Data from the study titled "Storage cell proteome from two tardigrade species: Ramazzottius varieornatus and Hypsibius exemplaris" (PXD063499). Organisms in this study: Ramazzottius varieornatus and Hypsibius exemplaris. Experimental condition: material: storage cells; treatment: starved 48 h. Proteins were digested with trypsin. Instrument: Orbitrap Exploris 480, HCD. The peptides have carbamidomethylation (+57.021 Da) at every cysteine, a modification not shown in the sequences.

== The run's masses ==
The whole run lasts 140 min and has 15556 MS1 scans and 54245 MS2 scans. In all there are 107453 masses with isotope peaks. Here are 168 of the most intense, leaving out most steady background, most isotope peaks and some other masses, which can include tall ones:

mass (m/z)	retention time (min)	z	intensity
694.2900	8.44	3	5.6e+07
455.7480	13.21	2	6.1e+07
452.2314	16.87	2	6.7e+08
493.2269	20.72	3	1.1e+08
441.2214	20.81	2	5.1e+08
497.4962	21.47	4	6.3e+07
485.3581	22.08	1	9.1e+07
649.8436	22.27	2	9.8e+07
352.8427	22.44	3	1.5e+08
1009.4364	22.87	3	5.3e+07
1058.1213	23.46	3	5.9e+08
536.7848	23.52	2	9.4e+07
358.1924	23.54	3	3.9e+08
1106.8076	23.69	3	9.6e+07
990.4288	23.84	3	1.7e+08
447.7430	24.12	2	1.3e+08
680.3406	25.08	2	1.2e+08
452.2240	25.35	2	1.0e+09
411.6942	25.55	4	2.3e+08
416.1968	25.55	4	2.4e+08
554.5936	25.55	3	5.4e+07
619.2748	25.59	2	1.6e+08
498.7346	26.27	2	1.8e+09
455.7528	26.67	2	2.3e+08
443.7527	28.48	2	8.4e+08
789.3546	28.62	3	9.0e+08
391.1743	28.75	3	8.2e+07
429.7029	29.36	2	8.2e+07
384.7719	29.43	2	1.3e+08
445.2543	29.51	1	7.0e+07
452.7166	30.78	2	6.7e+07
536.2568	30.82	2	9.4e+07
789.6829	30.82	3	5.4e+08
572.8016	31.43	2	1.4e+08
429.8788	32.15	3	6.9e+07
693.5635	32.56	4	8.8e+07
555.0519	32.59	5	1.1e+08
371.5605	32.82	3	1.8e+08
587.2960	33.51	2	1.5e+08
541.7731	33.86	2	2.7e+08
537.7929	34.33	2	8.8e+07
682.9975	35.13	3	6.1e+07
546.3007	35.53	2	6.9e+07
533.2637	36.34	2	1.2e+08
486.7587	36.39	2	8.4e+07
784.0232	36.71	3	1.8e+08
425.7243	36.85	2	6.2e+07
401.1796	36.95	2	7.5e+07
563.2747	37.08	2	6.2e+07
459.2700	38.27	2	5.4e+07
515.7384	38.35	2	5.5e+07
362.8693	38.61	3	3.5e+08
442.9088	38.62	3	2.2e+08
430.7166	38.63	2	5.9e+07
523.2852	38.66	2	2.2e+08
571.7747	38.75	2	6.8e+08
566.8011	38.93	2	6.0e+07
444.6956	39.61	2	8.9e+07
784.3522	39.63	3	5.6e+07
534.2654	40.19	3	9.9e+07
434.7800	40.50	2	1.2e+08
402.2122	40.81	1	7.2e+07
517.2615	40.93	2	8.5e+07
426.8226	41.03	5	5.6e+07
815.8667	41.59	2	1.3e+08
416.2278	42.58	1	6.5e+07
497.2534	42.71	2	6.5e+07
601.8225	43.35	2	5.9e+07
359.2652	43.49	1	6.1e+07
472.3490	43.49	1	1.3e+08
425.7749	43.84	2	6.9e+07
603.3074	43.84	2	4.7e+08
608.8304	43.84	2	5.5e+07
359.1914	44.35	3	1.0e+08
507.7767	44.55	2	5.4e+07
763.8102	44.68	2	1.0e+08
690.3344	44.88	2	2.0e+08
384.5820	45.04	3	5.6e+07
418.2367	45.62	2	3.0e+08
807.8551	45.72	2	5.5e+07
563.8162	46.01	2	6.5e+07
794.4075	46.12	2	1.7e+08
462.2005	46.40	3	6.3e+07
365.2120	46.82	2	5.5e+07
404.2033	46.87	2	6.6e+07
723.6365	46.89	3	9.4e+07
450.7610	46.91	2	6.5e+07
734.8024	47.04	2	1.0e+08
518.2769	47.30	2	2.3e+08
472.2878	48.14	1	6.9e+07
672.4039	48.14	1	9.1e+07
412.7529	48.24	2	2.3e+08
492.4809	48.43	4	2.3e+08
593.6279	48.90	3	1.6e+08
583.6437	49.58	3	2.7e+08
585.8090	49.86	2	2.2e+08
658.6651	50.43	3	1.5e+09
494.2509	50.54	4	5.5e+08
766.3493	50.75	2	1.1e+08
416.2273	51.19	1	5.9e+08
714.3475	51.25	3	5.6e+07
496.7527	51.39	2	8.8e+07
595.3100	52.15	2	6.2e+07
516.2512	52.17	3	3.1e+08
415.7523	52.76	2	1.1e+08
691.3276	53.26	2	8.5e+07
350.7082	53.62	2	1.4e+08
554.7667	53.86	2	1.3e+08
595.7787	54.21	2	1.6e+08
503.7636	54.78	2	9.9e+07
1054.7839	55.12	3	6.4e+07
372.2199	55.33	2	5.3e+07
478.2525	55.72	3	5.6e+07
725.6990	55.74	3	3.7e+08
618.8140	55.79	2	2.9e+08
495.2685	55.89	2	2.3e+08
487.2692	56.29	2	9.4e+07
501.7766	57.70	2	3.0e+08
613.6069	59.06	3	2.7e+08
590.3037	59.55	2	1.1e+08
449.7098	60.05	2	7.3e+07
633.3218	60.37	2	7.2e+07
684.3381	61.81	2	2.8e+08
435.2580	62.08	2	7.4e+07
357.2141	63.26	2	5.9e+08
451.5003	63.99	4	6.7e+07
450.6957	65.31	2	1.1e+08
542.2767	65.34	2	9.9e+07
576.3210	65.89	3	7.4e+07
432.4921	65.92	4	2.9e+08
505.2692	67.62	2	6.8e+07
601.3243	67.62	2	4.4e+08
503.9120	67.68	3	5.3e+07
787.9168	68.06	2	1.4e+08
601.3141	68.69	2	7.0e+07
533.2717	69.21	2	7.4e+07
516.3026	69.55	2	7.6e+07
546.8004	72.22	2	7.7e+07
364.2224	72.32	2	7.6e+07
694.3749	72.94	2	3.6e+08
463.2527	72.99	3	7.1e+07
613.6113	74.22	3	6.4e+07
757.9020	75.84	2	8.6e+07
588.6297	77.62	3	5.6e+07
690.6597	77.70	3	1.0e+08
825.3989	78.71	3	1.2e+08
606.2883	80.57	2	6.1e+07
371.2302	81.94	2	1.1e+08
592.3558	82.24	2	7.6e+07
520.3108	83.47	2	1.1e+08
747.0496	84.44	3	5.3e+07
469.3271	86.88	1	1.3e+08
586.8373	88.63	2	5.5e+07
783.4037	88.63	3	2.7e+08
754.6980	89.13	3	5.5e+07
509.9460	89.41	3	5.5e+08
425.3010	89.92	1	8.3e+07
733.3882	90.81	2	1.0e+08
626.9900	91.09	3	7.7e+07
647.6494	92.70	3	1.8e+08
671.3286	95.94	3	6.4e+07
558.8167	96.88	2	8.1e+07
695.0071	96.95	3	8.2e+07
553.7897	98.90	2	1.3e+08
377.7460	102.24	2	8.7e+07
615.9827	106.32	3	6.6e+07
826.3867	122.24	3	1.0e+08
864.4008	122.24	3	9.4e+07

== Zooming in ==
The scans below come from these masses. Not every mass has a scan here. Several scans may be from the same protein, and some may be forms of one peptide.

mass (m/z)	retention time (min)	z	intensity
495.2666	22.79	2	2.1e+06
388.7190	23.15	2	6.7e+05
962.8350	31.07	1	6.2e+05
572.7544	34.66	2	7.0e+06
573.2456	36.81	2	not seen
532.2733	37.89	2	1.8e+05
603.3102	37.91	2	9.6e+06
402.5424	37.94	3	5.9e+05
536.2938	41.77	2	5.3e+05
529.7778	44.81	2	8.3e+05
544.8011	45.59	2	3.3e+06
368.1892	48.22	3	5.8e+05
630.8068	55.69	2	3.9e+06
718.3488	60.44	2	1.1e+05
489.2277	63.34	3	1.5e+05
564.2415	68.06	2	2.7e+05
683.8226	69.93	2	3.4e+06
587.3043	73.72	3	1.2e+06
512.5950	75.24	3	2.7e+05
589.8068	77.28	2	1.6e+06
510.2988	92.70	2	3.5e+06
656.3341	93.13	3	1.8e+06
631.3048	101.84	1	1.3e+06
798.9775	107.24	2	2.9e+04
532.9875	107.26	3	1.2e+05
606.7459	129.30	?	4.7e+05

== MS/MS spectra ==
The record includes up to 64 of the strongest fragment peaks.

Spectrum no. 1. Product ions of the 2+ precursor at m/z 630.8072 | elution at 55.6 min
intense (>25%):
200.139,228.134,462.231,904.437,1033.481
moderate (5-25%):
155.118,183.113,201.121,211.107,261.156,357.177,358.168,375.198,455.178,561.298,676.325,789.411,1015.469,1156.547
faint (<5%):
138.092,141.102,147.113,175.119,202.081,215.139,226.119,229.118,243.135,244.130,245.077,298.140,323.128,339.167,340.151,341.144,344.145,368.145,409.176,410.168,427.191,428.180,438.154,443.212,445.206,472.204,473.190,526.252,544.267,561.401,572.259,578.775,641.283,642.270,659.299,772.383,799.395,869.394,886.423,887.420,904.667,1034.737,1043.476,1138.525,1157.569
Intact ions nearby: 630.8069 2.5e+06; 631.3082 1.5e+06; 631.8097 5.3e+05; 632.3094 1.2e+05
Fragment assignments:
y1+ 147.113
a2+ 200.139
internal SN 202.081
b2-NH3+ 211.107
internal LE-CO 215.139
b2+ 228.134
internal DL 229.118
internal LE 243.135
y2-NH3+ 244.130
internal ED 245.077
y2+ 261.156
b3-H2O+ 339.167
b3-NH3+ 340.151
internal DLD 344.145
b3+ 357.177
y3-NH3+ 358.168
y3+ 375.198
internal DLDV 443.212
y4-NH3+ 445.206
b4-NH3+ 455.178
y4+ 462.231
b4+ 472.204
internal EDLD 473.190
y5+ 561.298
y6-NH3+ 659.299
y6+ 676.325
y7-NH3+ 772.383
y7+ 789.411
b8-NH3+ 869.394
b8+ 886.423
y8+ 904.437
y9-H2O+ 1015.469
y9+ 1033.481
Plausible peptides:
1. NLEDLDVSNNK, probability 99%
Source protein: LRRCT domain-containing protein (RvY_01333-1, A0A1D1UQN1)

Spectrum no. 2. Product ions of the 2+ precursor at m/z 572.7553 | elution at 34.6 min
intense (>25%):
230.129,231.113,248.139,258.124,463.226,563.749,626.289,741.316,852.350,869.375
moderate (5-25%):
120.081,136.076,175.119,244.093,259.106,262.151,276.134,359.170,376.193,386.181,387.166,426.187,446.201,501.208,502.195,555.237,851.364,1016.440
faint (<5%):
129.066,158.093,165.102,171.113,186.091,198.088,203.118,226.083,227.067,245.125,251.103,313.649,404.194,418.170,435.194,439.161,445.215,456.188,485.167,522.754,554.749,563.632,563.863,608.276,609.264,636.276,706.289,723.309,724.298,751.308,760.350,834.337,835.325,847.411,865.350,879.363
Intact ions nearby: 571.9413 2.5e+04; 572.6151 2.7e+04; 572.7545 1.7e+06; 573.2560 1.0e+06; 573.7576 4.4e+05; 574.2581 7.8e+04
Fragment assignments:
immonium F 120.081
immonium Y 136.076
y1-NH3+ 158.093
y1+ 175.119
internal QD 244.093
y2-NH3+ 245.125
a2+ 248.139
internal YS 251.103
b2-H2O+ 258.124
b2-NH3+ 259.106
y2+ 262.151
b2+ 276.134
y5++ 313.649
y3-NH3+ 359.170
y3+ 376.193
b3-H2O+ 386.181
b3-NH3+ 387.166
b3+ 404.194
y7-H2O++ 426.187
y7++ 435.194
y4-H2O+ 445.215
y4-NH3+ 446.201
y4+ 463.226
b4-H2O+ 501.208
b4-NH3+ 502.195
parent-H2O++ 563.749
y5-H2O+ 608.276
y5-NH3+ 609.264
y5+ 626.289
y6-H2O+ 723.309
y6+ 741.316
b6-H2O+ 751.308
y7-H2O+ 851.364
y7-NH3+ 852.350
b7-H2O+ 865.350
y7+ 869.375
y8+ 1016.440
Plausible peptides:
1. QFQDYSNSR, probability 99%
Source protein: Chitin-binding type-2 domain-containing protein (RvY_06764-1, A0A1D1V5Z4)

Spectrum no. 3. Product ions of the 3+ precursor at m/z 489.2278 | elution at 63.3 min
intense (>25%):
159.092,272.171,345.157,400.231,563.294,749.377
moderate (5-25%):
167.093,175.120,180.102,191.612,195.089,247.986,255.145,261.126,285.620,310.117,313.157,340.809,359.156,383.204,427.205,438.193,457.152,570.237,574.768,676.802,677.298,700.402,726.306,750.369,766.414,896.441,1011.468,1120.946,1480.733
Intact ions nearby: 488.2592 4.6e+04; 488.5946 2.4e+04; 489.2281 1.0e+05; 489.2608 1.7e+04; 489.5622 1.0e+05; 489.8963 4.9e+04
Fragment assignments:
immonium W 159.092
internal GH-CO 167.093
y1+ 175.120
internal GH 195.089
y2-NH3+ 255.145
b2+ 261.126
y2+ 272.171
b5++ 285.620
internal GHD 310.117
b6++ 359.156
y3-NH3+ 383.204
y3+ 400.231
internal M[+15.9949]GHD 457.152
y4+ 563.294
b5+ 570.237
y8++ 574.768
y10++ 676.802
y10++ M+1 677.298
y5+ 749.377
y6+ 896.441
y7+ 1011.468
Plausible peptides:
1. IM[+15.9949]GHDFWYQPR, probability 99%
Source protein: Methanethiol oxidase (RvY_18230-1, A0A1D1WAV4)

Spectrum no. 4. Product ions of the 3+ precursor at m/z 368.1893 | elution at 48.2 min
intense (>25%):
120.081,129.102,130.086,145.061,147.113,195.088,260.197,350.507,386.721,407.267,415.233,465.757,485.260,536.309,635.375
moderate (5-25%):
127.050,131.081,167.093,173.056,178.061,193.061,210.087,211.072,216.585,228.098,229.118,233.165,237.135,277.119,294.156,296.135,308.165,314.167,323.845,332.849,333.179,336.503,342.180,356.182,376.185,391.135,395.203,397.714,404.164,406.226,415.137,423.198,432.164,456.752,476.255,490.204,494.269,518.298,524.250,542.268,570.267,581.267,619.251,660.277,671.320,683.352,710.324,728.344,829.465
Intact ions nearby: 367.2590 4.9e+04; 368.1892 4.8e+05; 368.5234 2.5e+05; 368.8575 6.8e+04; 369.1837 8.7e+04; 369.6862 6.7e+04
Fragment assignments:
immonium F 120.081
y1-H2O+ 129.102
y1-NH3+ 130.086
a2+ 145.061
y1+ 147.113
internal GH-CO 167.093
b2+ 173.056
internal GH 195.088
internal VE 229.118
internal HV 237.135
y2+ 260.197
internal EF 277.119
internal GHV 294.156
internal TGH 296.135
internal VEF 376.185
y6++ 386.721
internal TGHV 395.203
y7-H2O++ 406.226
y3+ 407.267
y7++ 415.233
internal GHVE 423.198
y8-H2O++ 456.752
y8++ 465.757
y9-H2O++ 485.260
y9++ 494.269
y4-H2O+ 518.298
y4+ 536.309
y5+ 635.375
y7+ 829.465
Plausible peptides:
1. DGTGHVEFLK, probability 99%
Source protein: RRM domain-containing protein (RvY_04718-1, A0A1D1USL6)

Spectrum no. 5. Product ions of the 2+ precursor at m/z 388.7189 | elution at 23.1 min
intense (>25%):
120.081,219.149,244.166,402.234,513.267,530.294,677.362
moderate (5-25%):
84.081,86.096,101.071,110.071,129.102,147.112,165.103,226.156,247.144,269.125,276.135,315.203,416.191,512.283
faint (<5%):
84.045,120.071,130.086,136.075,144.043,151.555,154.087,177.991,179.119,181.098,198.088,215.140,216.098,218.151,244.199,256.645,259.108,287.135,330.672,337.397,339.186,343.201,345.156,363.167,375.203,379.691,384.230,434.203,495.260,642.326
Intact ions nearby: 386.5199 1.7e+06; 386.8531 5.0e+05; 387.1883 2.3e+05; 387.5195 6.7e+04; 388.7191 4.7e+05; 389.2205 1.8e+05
Fragment assignments:
immonium Q-NH3 84.045
immonium K-NH3 84.081
immonium Q 101.071
immonium F 120.081
y1-H2O+ 129.102
y1-NH3+ 130.086
y1+ 147.112
internal QS-H2O 198.088
internal QS 216.098
a2+ 219.149
y2-H2O+ 226.156
y2+ 244.166
b2+ 247.144
y5-H2O++ 256.645
internal QSA-H2O 269.125
internal FQ 276.135
internal QSA 287.135
y3+ 315.203
y6-NH3++ 330.672
y6++ 339.186
internal FQS-H2O 345.156
internal FQS 363.167
b3+ 375.203
y4+ 402.234
internal FQSA 434.203
y5-H2O+ 512.283
y5-NH3+ 513.267
y5+ 530.294
y6+ 677.362
Plausible peptides:
1. VFQSAPK, probability 99%
Source protein: LRRCT domain-containing protein (RvY_01333-1, A0A1D1UQN1)

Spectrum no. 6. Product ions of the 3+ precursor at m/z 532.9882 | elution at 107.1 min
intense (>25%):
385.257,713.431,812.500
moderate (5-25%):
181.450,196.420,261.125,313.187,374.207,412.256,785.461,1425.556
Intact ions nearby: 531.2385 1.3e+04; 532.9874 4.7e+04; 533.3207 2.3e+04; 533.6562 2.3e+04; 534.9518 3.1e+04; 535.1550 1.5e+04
Fragment assignments:
internal PY 261.125
b3+ 313.187
internal PYL 374.207
y3+ 385.257
b4+ 412.256
y6+ 713.431
b7+ 785.461
y7+ 812.500
Plausible peptides:
1. IQAVPYLVSQLPLR, probability 90%
Source protein: LRRCT domain-containing protein (RvY_01333-1, A0A1D1UQN1)

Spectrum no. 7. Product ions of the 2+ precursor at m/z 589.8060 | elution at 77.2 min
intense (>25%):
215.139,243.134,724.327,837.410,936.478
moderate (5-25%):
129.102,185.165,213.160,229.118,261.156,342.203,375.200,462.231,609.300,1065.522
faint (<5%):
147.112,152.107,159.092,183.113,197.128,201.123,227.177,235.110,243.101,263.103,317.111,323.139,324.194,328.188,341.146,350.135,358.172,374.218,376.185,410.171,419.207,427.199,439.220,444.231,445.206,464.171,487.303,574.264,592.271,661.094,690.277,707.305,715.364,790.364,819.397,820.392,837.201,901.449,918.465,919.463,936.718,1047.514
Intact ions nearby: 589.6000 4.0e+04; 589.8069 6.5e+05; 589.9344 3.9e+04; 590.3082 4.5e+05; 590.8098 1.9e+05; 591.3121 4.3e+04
Fragment assignments:
y1-H2O+ 129.102
y1+ 147.112
internal VL-CO 185.165
internal EV-CO 201.123
internal VL 213.160
a2+ 215.139
internal EV 229.118
internal FS 235.110
b2+ 243.134
y2+ 261.156
internal DF 263.103
b3-H2O+ 324.194
internal VLD 328.188
b3+ 342.203
internal DFS 350.135
y3-NH3+ 358.172
y3+ 375.200
internal LDF 376.185
y7++ 419.207
y4-NH3+ 445.206
y4+ 462.231
y5-NH3+ 592.271
y5+ 609.300
y6-NH3+ 707.305
y6+ 724.327
y7-H2O+ 819.397
y7-NH3+ 820.392
y7+ 837.410
b8+ 918.465
y8+ 936.478
y9-H2O+ 1047.514
y9+ 1065.522
Plausible peptides:
1. LEVLDFSNNK, probability 99%
Source protein: LRRCT domain-containing protein (RvY_01333-1, A0A1D1UQN1)

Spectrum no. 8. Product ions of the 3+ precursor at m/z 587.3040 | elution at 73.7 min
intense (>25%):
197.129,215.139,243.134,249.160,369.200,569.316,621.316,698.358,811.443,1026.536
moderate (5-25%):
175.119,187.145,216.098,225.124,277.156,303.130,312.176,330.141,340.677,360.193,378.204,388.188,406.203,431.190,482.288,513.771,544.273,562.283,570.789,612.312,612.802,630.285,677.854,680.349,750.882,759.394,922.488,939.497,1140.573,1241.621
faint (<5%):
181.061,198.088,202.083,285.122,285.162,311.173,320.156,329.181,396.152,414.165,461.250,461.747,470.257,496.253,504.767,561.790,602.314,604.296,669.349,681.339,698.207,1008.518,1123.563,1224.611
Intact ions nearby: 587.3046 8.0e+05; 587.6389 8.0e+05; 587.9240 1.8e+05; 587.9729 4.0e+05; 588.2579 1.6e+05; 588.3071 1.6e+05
Fragment assignments:
y1+ 175.119
internal TN-H2O 198.088
internal NS 202.083
a2+ 215.139
internal TN 216.098
b2-H2O+ 225.124
b2+ 243.134
internal LY-CO 249.160
internal LY 277.156
internal TNS-H2O 285.122
y5++ 285.162
internal TNS 303.130
internal LTN-H2O 311.173
y2+ 312.176
internal LTN 329.181
internal NSQ 330.141
y6-H2O++ 340.677
y3+ 369.200
a3+ 378.204
b3-H2O+ 388.188
b3+ 406.203
internal TNSQ 431.190
y8-H2O++ 461.250
y8-NH3++ 461.747
y8++ 470.257
y4+ 482.288
y9-H2O++ 504.767
y9++ 513.771
y10-H2O++ 561.790
y10-NH3++ 562.283
y5+ 569.316
y10++ 570.789
b5-H2O+ 602.314
y11-H2O++ 612.312
y11-NH3++ 612.802
y11++ 621.316
y12-NH3++ 669.349
y12++ 677.854
y6-H2O+ 680.349
y6-NH3+ 681.339
y6+ 698.358
y13-NH3++ 750.882
y13++ 759.394
y7+ 811.443
y8-NH3+ 922.488
y8+ 939.497
y9-H2O+ 1008.518
y9+ 1026.536
y10-NH3+ 1123.563
y10+ 1140.573
y11-NH3+ 1224.611
y11+ 1241.621
Plausible peptides:
1. ELYLTNSQLESIGHR, probability 99%
Source protein: LRRCT domain-containing protein (RvY_01333-1, A0A1D1UQN1)

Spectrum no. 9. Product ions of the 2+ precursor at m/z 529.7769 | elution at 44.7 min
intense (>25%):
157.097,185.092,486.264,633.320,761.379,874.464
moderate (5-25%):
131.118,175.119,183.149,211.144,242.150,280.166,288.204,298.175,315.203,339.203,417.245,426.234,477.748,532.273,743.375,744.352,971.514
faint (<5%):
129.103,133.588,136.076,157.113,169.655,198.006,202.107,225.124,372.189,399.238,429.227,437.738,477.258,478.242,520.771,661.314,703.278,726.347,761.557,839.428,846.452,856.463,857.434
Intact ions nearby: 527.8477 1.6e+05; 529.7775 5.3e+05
Fragment assignments:
a2+ 157.097
y1+ 175.119
internal PL-CO 183.149
b2+ 185.092
internal PL 211.144
internal LQ 242.150
b3-H2O+ 280.166
y2+ 288.204
b3+ 298.175
internal PLQ 339.203
y6-H2O++ 372.189
y3-H2O+ 399.238
y3+ 417.245
b4+ 426.234
y7-NH3++ 429.227
y7++ 437.738
y8-H2O++ 477.258
y8-NH3++ 477.748
y8++ 486.264
parent-H2O++ 520.771
y4+ 532.273
y5+ 633.320
y6-H2O+ 743.375
y6-NH3+ 744.352
y6+ 761.379
y7-NH3+ 857.434
y7+ 874.464
y8+ 971.514
Plausible peptides:
1. SPLQTDEIR, probability 99%
Source protein: Chitin-binding type-2 domain-containing protein (RvY_06764-1, A0A1D1V5Z4)

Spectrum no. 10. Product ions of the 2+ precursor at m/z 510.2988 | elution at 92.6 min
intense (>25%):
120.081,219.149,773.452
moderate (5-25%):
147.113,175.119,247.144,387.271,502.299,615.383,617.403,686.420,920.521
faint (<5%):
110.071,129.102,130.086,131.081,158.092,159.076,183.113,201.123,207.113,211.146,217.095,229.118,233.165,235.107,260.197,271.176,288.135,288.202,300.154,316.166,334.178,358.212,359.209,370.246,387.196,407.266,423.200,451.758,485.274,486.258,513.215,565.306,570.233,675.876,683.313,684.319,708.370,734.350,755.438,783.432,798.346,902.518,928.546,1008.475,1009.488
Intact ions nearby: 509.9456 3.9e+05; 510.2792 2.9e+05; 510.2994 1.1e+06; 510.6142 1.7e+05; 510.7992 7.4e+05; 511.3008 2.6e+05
Fragment assignments:
immonium F 120.081
internal SA-CO 131.081
y1-NH3+ 158.092
internal SA 159.076
y1+ 175.119
internal LD-CO 201.123
internal FS-CO 207.113
internal FS-H2O 217.095
a2+ 219.149
internal LD 229.118
internal FS 235.107
b2+ 247.144
y2-NH3+ 271.176
y2+ 288.202
internal ALD 300.154
b3-H2O+ 316.166
b3+ 334.178
y3-NH3+ 370.246
y3+ 387.271
y8-H2O++ 451.758
y4-NH3+ 485.274
y4+ 502.299
y5+ 615.383
y6+ 686.420
y7-H2O+ 755.438
y7+ 773.452
y8-H2O+ 902.518
y8+ 920.521
Plausible peptides:
1. VFSALDVLR, probability 99%
Source protein: Chitin-binding type-2 domain-containing protein (RvY_06764-1, A0A1D1V5Z4)

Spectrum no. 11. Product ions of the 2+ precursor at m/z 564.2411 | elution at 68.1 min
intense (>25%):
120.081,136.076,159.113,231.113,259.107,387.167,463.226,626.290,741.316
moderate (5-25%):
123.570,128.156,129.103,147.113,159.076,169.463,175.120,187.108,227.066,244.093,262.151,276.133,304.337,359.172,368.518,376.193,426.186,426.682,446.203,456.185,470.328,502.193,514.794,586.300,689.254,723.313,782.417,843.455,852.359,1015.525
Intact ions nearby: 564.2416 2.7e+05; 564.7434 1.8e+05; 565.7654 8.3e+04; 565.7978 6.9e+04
Compared with scan 2, this peptide measures about 17.03 Da lighter. Recurring here: scan 2's y1+, y2+, y3+, y4+, y5+ and y6+. Shifted by that mass: that scan's b2+ to 259.107, b3+ to 387.167.
Fragment assignments:
immonium F 120.081
immonium Y 136.076
y1+ 175.120
a2+ 231.113
internal QD 244.093
b2+ 259.107
y2+ 262.151
internal FQ 276.133
a3+ 359.172
y3+ 376.193
b3+ 387.167
y7-H2O++ 426.186
y7-NH3++ 426.682
y4-NH3+ 446.203
y4+ 463.226
b4+ 502.193
y5+ 626.290
y6+ 741.316
Plausible peptides:
1. [-17.0265]-QFQDYSNSR, probability 99%
Source protein: Chitin-binding type-2 domain-containing protein (RvY_06764-1, A0A1D1V5Z4)

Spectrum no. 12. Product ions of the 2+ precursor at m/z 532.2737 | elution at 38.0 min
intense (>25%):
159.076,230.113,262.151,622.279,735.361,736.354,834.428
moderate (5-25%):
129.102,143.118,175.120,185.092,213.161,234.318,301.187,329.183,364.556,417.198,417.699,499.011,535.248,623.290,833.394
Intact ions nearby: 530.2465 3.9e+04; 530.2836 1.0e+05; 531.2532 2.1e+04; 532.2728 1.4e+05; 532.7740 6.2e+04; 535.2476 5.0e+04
Fragment assignments:
b2+ 159.076
y1+ 175.120
internal VL 213.161
b3+ 230.113
y2+ 262.151
a4+ 301.187
b4+ 329.183
y5+ 535.248
y6+ 622.279
y7+ 735.361
y8+ 834.428
Plausible peptides:
1. TGAVLSSADSR, probability 99%
Source protein: Chitin-binding type-2 domain-containing protein (RvY_06764-1, A0A1D1V5Z4)

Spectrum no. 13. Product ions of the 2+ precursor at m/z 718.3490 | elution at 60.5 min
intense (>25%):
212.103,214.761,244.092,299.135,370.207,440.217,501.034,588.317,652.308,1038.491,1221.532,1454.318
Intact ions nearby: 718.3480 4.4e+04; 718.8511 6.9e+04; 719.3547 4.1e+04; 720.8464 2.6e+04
Fragment assignments:
b2+ 212.103
b3+ 299.135
y5-CH4SO+ 588.317
y5+ 652.308
y9+ 1038.491
Plausible peptides:
1. PNSVSGLEPNM[+15.9949]FK, probability 80%
2. something else, probability 20%
Source protein: LRRCT domain-containing protein (RvY_01333-1, A0A1D1UQN1), if the peptide is right

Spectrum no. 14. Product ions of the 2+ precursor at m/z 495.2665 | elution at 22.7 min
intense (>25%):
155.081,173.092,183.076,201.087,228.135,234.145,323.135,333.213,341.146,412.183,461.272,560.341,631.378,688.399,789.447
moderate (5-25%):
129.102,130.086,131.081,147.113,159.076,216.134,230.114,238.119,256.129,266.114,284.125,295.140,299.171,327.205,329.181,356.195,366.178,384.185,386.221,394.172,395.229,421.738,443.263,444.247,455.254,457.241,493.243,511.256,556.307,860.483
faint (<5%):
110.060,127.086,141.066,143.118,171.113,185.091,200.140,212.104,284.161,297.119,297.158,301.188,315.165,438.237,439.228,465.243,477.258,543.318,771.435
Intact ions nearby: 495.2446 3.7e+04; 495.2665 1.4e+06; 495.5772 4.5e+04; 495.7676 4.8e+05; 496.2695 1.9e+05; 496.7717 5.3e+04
Fragment assignments:
y1-H2O+ 129.102
y1-NH3+ 130.086
internal TG-CO 131.081
internal TG-H2O 141.066
internal AV-CO 143.118
y1+ 147.113
internal TG 159.076
internal AV 171.113
a2+ 173.092
b2-H2O+ 183.076
internal VQ-CO 200.140
b2+ 201.087
internal ATG-H2O 212.104
y2-H2O+ 216.134
internal VQ 228.135
internal ATG 230.114
y2+ 234.145
b3-H2O+ 284.125
internal QVS-H2O 297.158
internal AVQ 299.171
internal QVS 315.165
internal VQV 327.205
internal TGAV 329.181
y3+ 333.213
b4-H2O+ 341.146
internal GAVQ 356.195
y8-H2O++ 386.221
y8++ 395.229
b5-H2O+ 412.183
y9-H2O++ 421.738
y4-H2O+ 443.263
y4-NH3+ 444.247
y4+ 461.272
b6-H2O+ 511.256
y5-NH3+ 543.318
y5+ 560.341
y6+ 631.378
y7+ 688.399
y8-H2O+ 771.435
y8+ 789.447
y9+ 860.483
Plausible peptides:
1. EATGAVQVSK, probability 99%
Source protein: a variant or close relative of Chitin-binding type-2 domain-containing protein (RvY_06764-1, A0A1D1V5Z4)

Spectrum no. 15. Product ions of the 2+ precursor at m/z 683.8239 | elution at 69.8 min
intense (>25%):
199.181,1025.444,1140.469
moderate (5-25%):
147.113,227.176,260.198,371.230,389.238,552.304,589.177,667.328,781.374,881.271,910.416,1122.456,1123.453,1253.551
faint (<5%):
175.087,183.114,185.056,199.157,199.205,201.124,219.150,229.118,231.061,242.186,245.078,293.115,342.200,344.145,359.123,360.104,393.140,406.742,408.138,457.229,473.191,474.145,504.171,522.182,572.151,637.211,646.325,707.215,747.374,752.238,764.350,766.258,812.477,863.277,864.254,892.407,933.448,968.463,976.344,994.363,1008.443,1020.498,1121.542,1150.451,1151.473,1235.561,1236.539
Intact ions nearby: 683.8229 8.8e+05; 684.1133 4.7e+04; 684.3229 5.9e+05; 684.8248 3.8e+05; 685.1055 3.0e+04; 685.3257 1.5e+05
Fragment assignments:
y1+ 147.113
a2+ 199.181
internal LD-CO 201.124
b2+ 227.176
internal LD 229.118
internal DD 231.061
y2-H2O+ 242.186
internal DE 245.078
y2+ 260.198
internal YE 293.115
b3+ 342.200
internal LDD 344.145
internal DEN 359.123
internal DDE 360.104
y3-H2O+ 371.230
y3+ 389.238
internal NDY 393.140
internal DYE 408.138
b4+ 457.229
internal LDDE 473.191
internal DDEN 474.145
internal ENDY 522.182
y4+ 552.304
y5+ 667.328
y6-NH3+ 764.350
y6+ 781.374
y7-H2O+ 892.407
y7+ 910.416
y8+ 1025.444
y9-H2O+ 1122.456
y9-NH3+ 1123.453
y9+ 1140.469
y10-NH3+ 1236.539
y10+ 1253.551
Plausible peptides:
1. LLDDENDYELK, probability 99%
Source protein: Chitin-binding type-2 domain-containing protein (RvY_06764-1, A0A1D1V5Z4)

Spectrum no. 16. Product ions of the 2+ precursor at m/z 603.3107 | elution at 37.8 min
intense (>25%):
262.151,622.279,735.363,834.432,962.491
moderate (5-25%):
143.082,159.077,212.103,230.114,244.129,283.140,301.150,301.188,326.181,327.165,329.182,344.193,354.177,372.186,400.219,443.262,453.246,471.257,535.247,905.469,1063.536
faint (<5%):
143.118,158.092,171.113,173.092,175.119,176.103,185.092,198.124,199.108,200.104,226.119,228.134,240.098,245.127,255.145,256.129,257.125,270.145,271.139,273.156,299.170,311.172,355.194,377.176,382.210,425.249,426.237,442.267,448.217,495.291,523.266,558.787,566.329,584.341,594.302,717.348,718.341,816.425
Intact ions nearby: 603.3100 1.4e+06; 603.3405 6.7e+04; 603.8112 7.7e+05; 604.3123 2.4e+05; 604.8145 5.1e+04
Compared with scan 12, the neutral mass is about 142.07 Da heavier. The two peak together, so the shorter may have broken off the longer in the ion source. Recurring here: scan 12's y1+, y2+, y5+, y6+, y7+ and y8+. Moved by the same mass: that scan's b2+ to 301.150 (b4+ here), b3+ to 372.186 (b5+ here), b4+ to 471.257 (b6+ here).
Fragment assignments:
b2+ 143.082
internal AV-CO 143.118
y1-NH3+ 158.092
internal TG 159.077
internal AV 171.113
internal AT 173.092
y1+ 175.119
internal ATG-H2O 212.103
b3-H2O+ 226.119
internal GAV 228.134
internal ATG 230.114
b3+ 244.129
y2-NH3+ 245.127
y2+ 262.151
a4+ 273.156
b4-H2O+ 283.140
b4+ 301.150
internal TGAV 329.182
a5+ 344.193
b5-H2O+ 354.177
b5+ 372.186
y3+ 377.176
a6+ 443.262
y4+ 448.217
b6+ 471.257
y11-H2O++ 523.266
y5+ 535.247
y12-H2O++ 558.787
b7-H2O+ 566.329
b7+ 584.341
parent-H2O++ 594.302
y6+ 622.279
y7-H2O+ 717.348
y7-NH3+ 718.341
y7+ 735.363
y8-H2O+ 816.425
y8+ 834.432
y9+ 905.469
y10+ 962.491
y11+ 1063.536
Plausible peptides:
1. AATGAVLSSADSR, probability 99%
Source protein: Chitin-binding type-2 domain-containing protein (RvY_06764-1, A0A1D1V5Z4)

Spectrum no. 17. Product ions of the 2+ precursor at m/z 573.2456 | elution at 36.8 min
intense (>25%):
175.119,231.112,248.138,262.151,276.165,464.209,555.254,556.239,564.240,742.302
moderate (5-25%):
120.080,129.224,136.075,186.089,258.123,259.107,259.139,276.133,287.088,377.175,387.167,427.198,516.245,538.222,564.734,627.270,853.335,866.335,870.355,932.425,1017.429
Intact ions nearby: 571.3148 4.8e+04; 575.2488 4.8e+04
Against scan 2, the neutral mass is about 0.98 Da heavier. Shared peaks include that scan's b2+, y1+ and y2+. Moved by the same mass: scan 2's y3+ to 377.175, y4+ to 464.209, y5+ to 627.270, y6+ to 742.302, y7+ to 870.355.
Fragment assignments:
immonium F 120.080
immonium Y 136.075
y1+ 175.119
a2+ 248.138
b2-H2O+ 258.123
b2-NH3+ 259.107
y2+ 262.151
b2+ 276.133
y3+ 377.175
b3-NH3+ 387.167
y4+ 464.209
parent-H2O++ 564.240
parent-NH3++ 564.734
y5+ 627.270
y6+ 742.302
y7-NH3+ 853.335
b7-H2O+ 866.335
y7+ 870.355
y8+ 1017.429
Plausible peptides:
1. QFQDYSN[+0.9840]SR, probability 99%
Source protein: Chitin-binding type-2 domain-containing protein (RvY_06764-1, A0A1D1V5Z4)

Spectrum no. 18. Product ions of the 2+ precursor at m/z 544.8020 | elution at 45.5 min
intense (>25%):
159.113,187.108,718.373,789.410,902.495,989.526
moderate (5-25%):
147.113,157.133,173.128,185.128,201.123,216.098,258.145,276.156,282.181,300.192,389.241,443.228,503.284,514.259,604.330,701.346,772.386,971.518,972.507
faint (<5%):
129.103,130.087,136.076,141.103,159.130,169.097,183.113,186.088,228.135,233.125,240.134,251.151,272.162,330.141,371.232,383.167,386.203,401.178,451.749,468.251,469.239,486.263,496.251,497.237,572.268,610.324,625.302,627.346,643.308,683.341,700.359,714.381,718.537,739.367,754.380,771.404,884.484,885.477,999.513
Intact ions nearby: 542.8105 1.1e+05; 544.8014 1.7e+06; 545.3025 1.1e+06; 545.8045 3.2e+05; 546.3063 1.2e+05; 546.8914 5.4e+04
Fragment assignments:
y1-H2O+ 129.103
y1-NH3+ 130.087
y1+ 147.113
internal LA-CO 157.133
a2+ 159.113
b2-H2O+ 169.097
internal SL-CO 173.128
internal SL-H2O 183.113
internal LA 185.128
internal AN 186.088
b2+ 187.108
internal SL 201.123
internal NT 216.098
internal NI 228.135
y2-H2O+ 258.145
internal SLA 272.162
y2+ 276.156
b3-H2O+ 282.181
b3+ 300.192
internal NTN 330.141
b4+ 371.232
y7-H2O++ 386.203
y3+ 389.241
internal ANTN 401.178
internal NTNI 443.228
y8++ 451.749
y4+ 503.284
y5+ 604.330
b7-NH3+ 683.341
b7+ 700.359
y6-NH3+ 701.346
y6+ 718.373
y7-H2O+ 771.404
y7-NH3+ 772.386
y7+ 789.410
y8-H2O+ 884.484
y8+ 902.495
y9-H2O+ 971.518
y9-NH3+ 972.507
y9+ 989.526
Plausible peptides:
1. VSLANTNIEK, probability 99%
Source protein: LRRCT domain-containing protein (RvY_01333-1, A0A1D1UQN1)

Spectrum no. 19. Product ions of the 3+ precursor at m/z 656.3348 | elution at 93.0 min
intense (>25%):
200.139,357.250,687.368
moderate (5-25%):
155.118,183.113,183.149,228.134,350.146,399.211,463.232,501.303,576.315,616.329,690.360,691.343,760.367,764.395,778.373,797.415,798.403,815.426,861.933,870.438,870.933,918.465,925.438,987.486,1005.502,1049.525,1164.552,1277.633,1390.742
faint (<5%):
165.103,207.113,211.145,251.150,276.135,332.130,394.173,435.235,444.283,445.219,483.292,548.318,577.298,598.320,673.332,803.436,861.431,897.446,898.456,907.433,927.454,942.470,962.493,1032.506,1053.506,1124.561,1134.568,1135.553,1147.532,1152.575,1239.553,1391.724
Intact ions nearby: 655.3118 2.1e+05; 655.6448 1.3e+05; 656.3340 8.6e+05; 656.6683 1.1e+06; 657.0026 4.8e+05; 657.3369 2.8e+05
Fragment assignments:
internal LP-CO 183.149
a2+ 200.139
internal LP 211.145
b2+ 228.134
internal HL 251.150
internal FQ 276.135
internal PDH 350.146
y3+ 357.250
y8-H2O++ 399.211
y4+ 444.283
internal LPDH 463.232
y5-H2O+ 483.292
y5+ 501.303
internal PDHLL 576.315
y6-H2O+ 598.320
y6+ 616.329
b6-NH3+ 673.332
y7+ 687.368
b6+ 690.360
internal PDHLLD 691.343
y14++ 764.395
y8-H2O+ 797.415
y8-NH3+ 798.403
b7+ 803.436
y8+ 815.426
y16-H2O++ 861.431
y16-H2O++ M+1 861.933
y16++ 870.438
y16++ M+1 870.933
b8+ 918.465
y9+ 962.493
b9-H2O+ 987.486
b9+ 1005.502
y10-NH3+ 1032.506
y10+ 1049.525
b10-H2O+ 1134.568
b10-NH3+ 1135.553
y11-NH3+ 1147.532
b10+ 1152.575
y11+ 1164.552
y12+ 1277.633
Plausible peptides:
1. NLPDHLLDSFQADGSPIK, probability 99%
Source protein: LRRCT domain-containing protein (RvY_01333-1, A0A1D1UQN1)

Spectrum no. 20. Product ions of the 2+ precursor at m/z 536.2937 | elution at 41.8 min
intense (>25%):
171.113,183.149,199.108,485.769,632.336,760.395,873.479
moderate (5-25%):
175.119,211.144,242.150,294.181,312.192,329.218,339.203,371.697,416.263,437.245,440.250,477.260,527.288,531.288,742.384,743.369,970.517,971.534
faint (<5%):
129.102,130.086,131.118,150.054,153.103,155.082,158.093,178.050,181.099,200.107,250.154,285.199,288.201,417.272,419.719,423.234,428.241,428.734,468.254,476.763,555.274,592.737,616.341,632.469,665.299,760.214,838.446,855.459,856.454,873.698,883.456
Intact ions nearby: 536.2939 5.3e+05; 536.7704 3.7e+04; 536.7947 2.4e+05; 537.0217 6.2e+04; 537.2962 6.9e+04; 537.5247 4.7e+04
Fragment assignments:
y1-NH3+ 158.093
a2+ 171.113
y1+ 175.119
b2-H2O+ 181.099
internal PL-CO 183.149
b2+ 199.108
internal PL 211.144
internal LQ 242.150
y2+ 288.201
b3-H2O+ 294.181
b3+ 312.192
internal PLQ 339.203
y6-H2O++ 371.697
y3+ 416.263
y7-H2O++ 428.241
y7-NH3++ 428.734
y7++ 437.245
b4+ 440.250
y8-H2O++ 476.763
y8-NH3++ 477.260
y8++ 485.769
parent-H2O++ 527.288
y4+ 531.288
internal PLQTD 555.274
y5+ 632.336
y6-H2O+ 742.384
y6-NH3+ 743.369
y6+ 760.395
y7-NH3+ 856.454
y7+ 873.479
Plausible peptides:
1. TPLQTDQIR, probability 99%
Source protein: a variant or close relative of Chitin-binding type-2 domain-containing protein (RvY_06764-1, A0A1D1V5Z4)

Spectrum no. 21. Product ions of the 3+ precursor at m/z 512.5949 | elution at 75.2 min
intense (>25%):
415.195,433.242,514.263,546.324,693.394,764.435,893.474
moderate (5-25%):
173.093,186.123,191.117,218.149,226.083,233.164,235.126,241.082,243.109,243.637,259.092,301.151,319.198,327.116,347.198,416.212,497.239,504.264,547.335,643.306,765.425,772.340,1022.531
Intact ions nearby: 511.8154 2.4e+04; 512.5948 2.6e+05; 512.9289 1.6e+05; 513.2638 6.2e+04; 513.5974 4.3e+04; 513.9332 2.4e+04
Fragment assignments:
b2+ 173.093
y2+ 218.149
internal EE-H2O 241.082
internal QN 243.109
internal EE 259.092
b3+ 301.151
y3+ 319.198
y6++ 347.198
b4+ 415.195
y4-NH3+ 416.212
y4+ 433.242
b5-NH3+ 497.239
b5+ 514.263
y5+ 546.324
b6+ 643.306
y6+ 693.394
y7+ 764.435
b7+ 772.340
y8+ 893.474
Plausible peptides:
1. TAQNVEEAFINTAK, probability 99%
Source protein: Uncharacterized protein (RvY_07052-1, A0A1D1V9C3)

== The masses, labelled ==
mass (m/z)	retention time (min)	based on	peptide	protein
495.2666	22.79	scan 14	EATGAVQVSK	a variant or close relative of Chitin-binding type-2 domain-containing protein (A0A1D1V5Z4)
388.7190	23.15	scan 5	VFQSAPK	LRRCT domain-containing protein (A0A1D1UQN1)
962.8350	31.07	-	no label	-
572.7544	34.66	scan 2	QFQDYSNSR	Chitin-binding type-2 domain-containing protein (A0A1D1V5Z4)
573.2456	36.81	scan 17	QFQDYSN[+0.9840]SR	Chitin-binding type-2 domain-containing protein (A0A1D1V5Z4)
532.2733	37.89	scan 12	TGAVLSSADSR	Chitin-binding type-2 domain-containing protein (A0A1D1V5Z4)
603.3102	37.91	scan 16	AATGAVLSSADSR	Chitin-binding type-2 domain-containing protein (A0A1D1V5Z4)
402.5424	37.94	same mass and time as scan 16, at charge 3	AATGAVLSSADSR	Chitin-binding type-2 domain-containing protein (A0A1D1V5Z4)
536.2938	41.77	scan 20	TPLQTDQIR	a variant or close relative of Chitin-binding type-2 domain-containing protein (A0A1D1V5Z4)
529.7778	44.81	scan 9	SPLQTDEIR	Chitin-binding type-2 domain-containing protein (A0A1D1V5Z4)
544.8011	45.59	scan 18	VSLANTNIEK	LRRCT domain-containing protein (A0A1D1UQN1)
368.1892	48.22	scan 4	DGTGHVEFLK	RRM domain-containing protein (A0A1D1USL6)
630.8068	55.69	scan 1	NLEDLDVSNNK	LRRCT domain-containing protein (A0A1D1UQN1)
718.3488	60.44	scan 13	PNSVSGLEPNM[+15.9949]FK (uncertain)	LRRCT domain-containing protein (A0A1D1UQN1), if the peptide is right
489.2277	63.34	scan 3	IM[+15.9949]GHDFWYQPR	Methanethiol oxidase (A0A1D1WAV4)
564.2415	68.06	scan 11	[-17.0265]-QFQDYSNSR	Chitin-binding type-2 domain-containing protein (A0A1D1V5Z4)
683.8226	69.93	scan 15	LLDDENDYELK	Chitin-binding type-2 domain-containing protein (A0A1D1V5Z4)
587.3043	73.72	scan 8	ELYLTNSQLESIGHR	LRRCT domain-containing protein (A0A1D1UQN1)
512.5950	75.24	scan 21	TAQNVEEAFINTAK	Uncharacterized protein (A0A1D1V9C3)
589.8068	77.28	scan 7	LEVLDFSNNK	LRRCT domain-containing protein (A0A1D1UQN1)
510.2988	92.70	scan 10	VFSALDVLR	Chitin-binding type-2 domain-containing protein (A0A1D1V5Z4)
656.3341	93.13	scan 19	NLPDHLLDSFQADGSPIK	LRRCT domain-containing protein (A0A1D1UQN1)
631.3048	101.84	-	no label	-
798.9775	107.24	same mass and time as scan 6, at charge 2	IQAVPYLVSQLPLR	LRRCT domain-containing protein (A0A1D1UQN1)
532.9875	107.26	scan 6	IQAVPYLVSQLPLR	LRRCT domain-containing protein (A0A1D1UQN1)
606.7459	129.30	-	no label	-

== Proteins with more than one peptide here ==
- Scans 1, 5, 6, 7, 8, 18 and 19: 7 peptides of LRRCT domain-containing protein (RvY_01333-1, A0A1D1UQN1). These scans cover residues 92-106, 224-233, 245-255, 409-439 and 450-467 of its 531 residues. Scan 13 may belong here too.
- Scans 2, 9, 10, 11, 12, 14, 15, 16, 17 and 20: 8 peptides of Chitin-binding type-2 domain-containing protein (RvY_06764-1, A0A1D1V5Z4) or of its close relatives.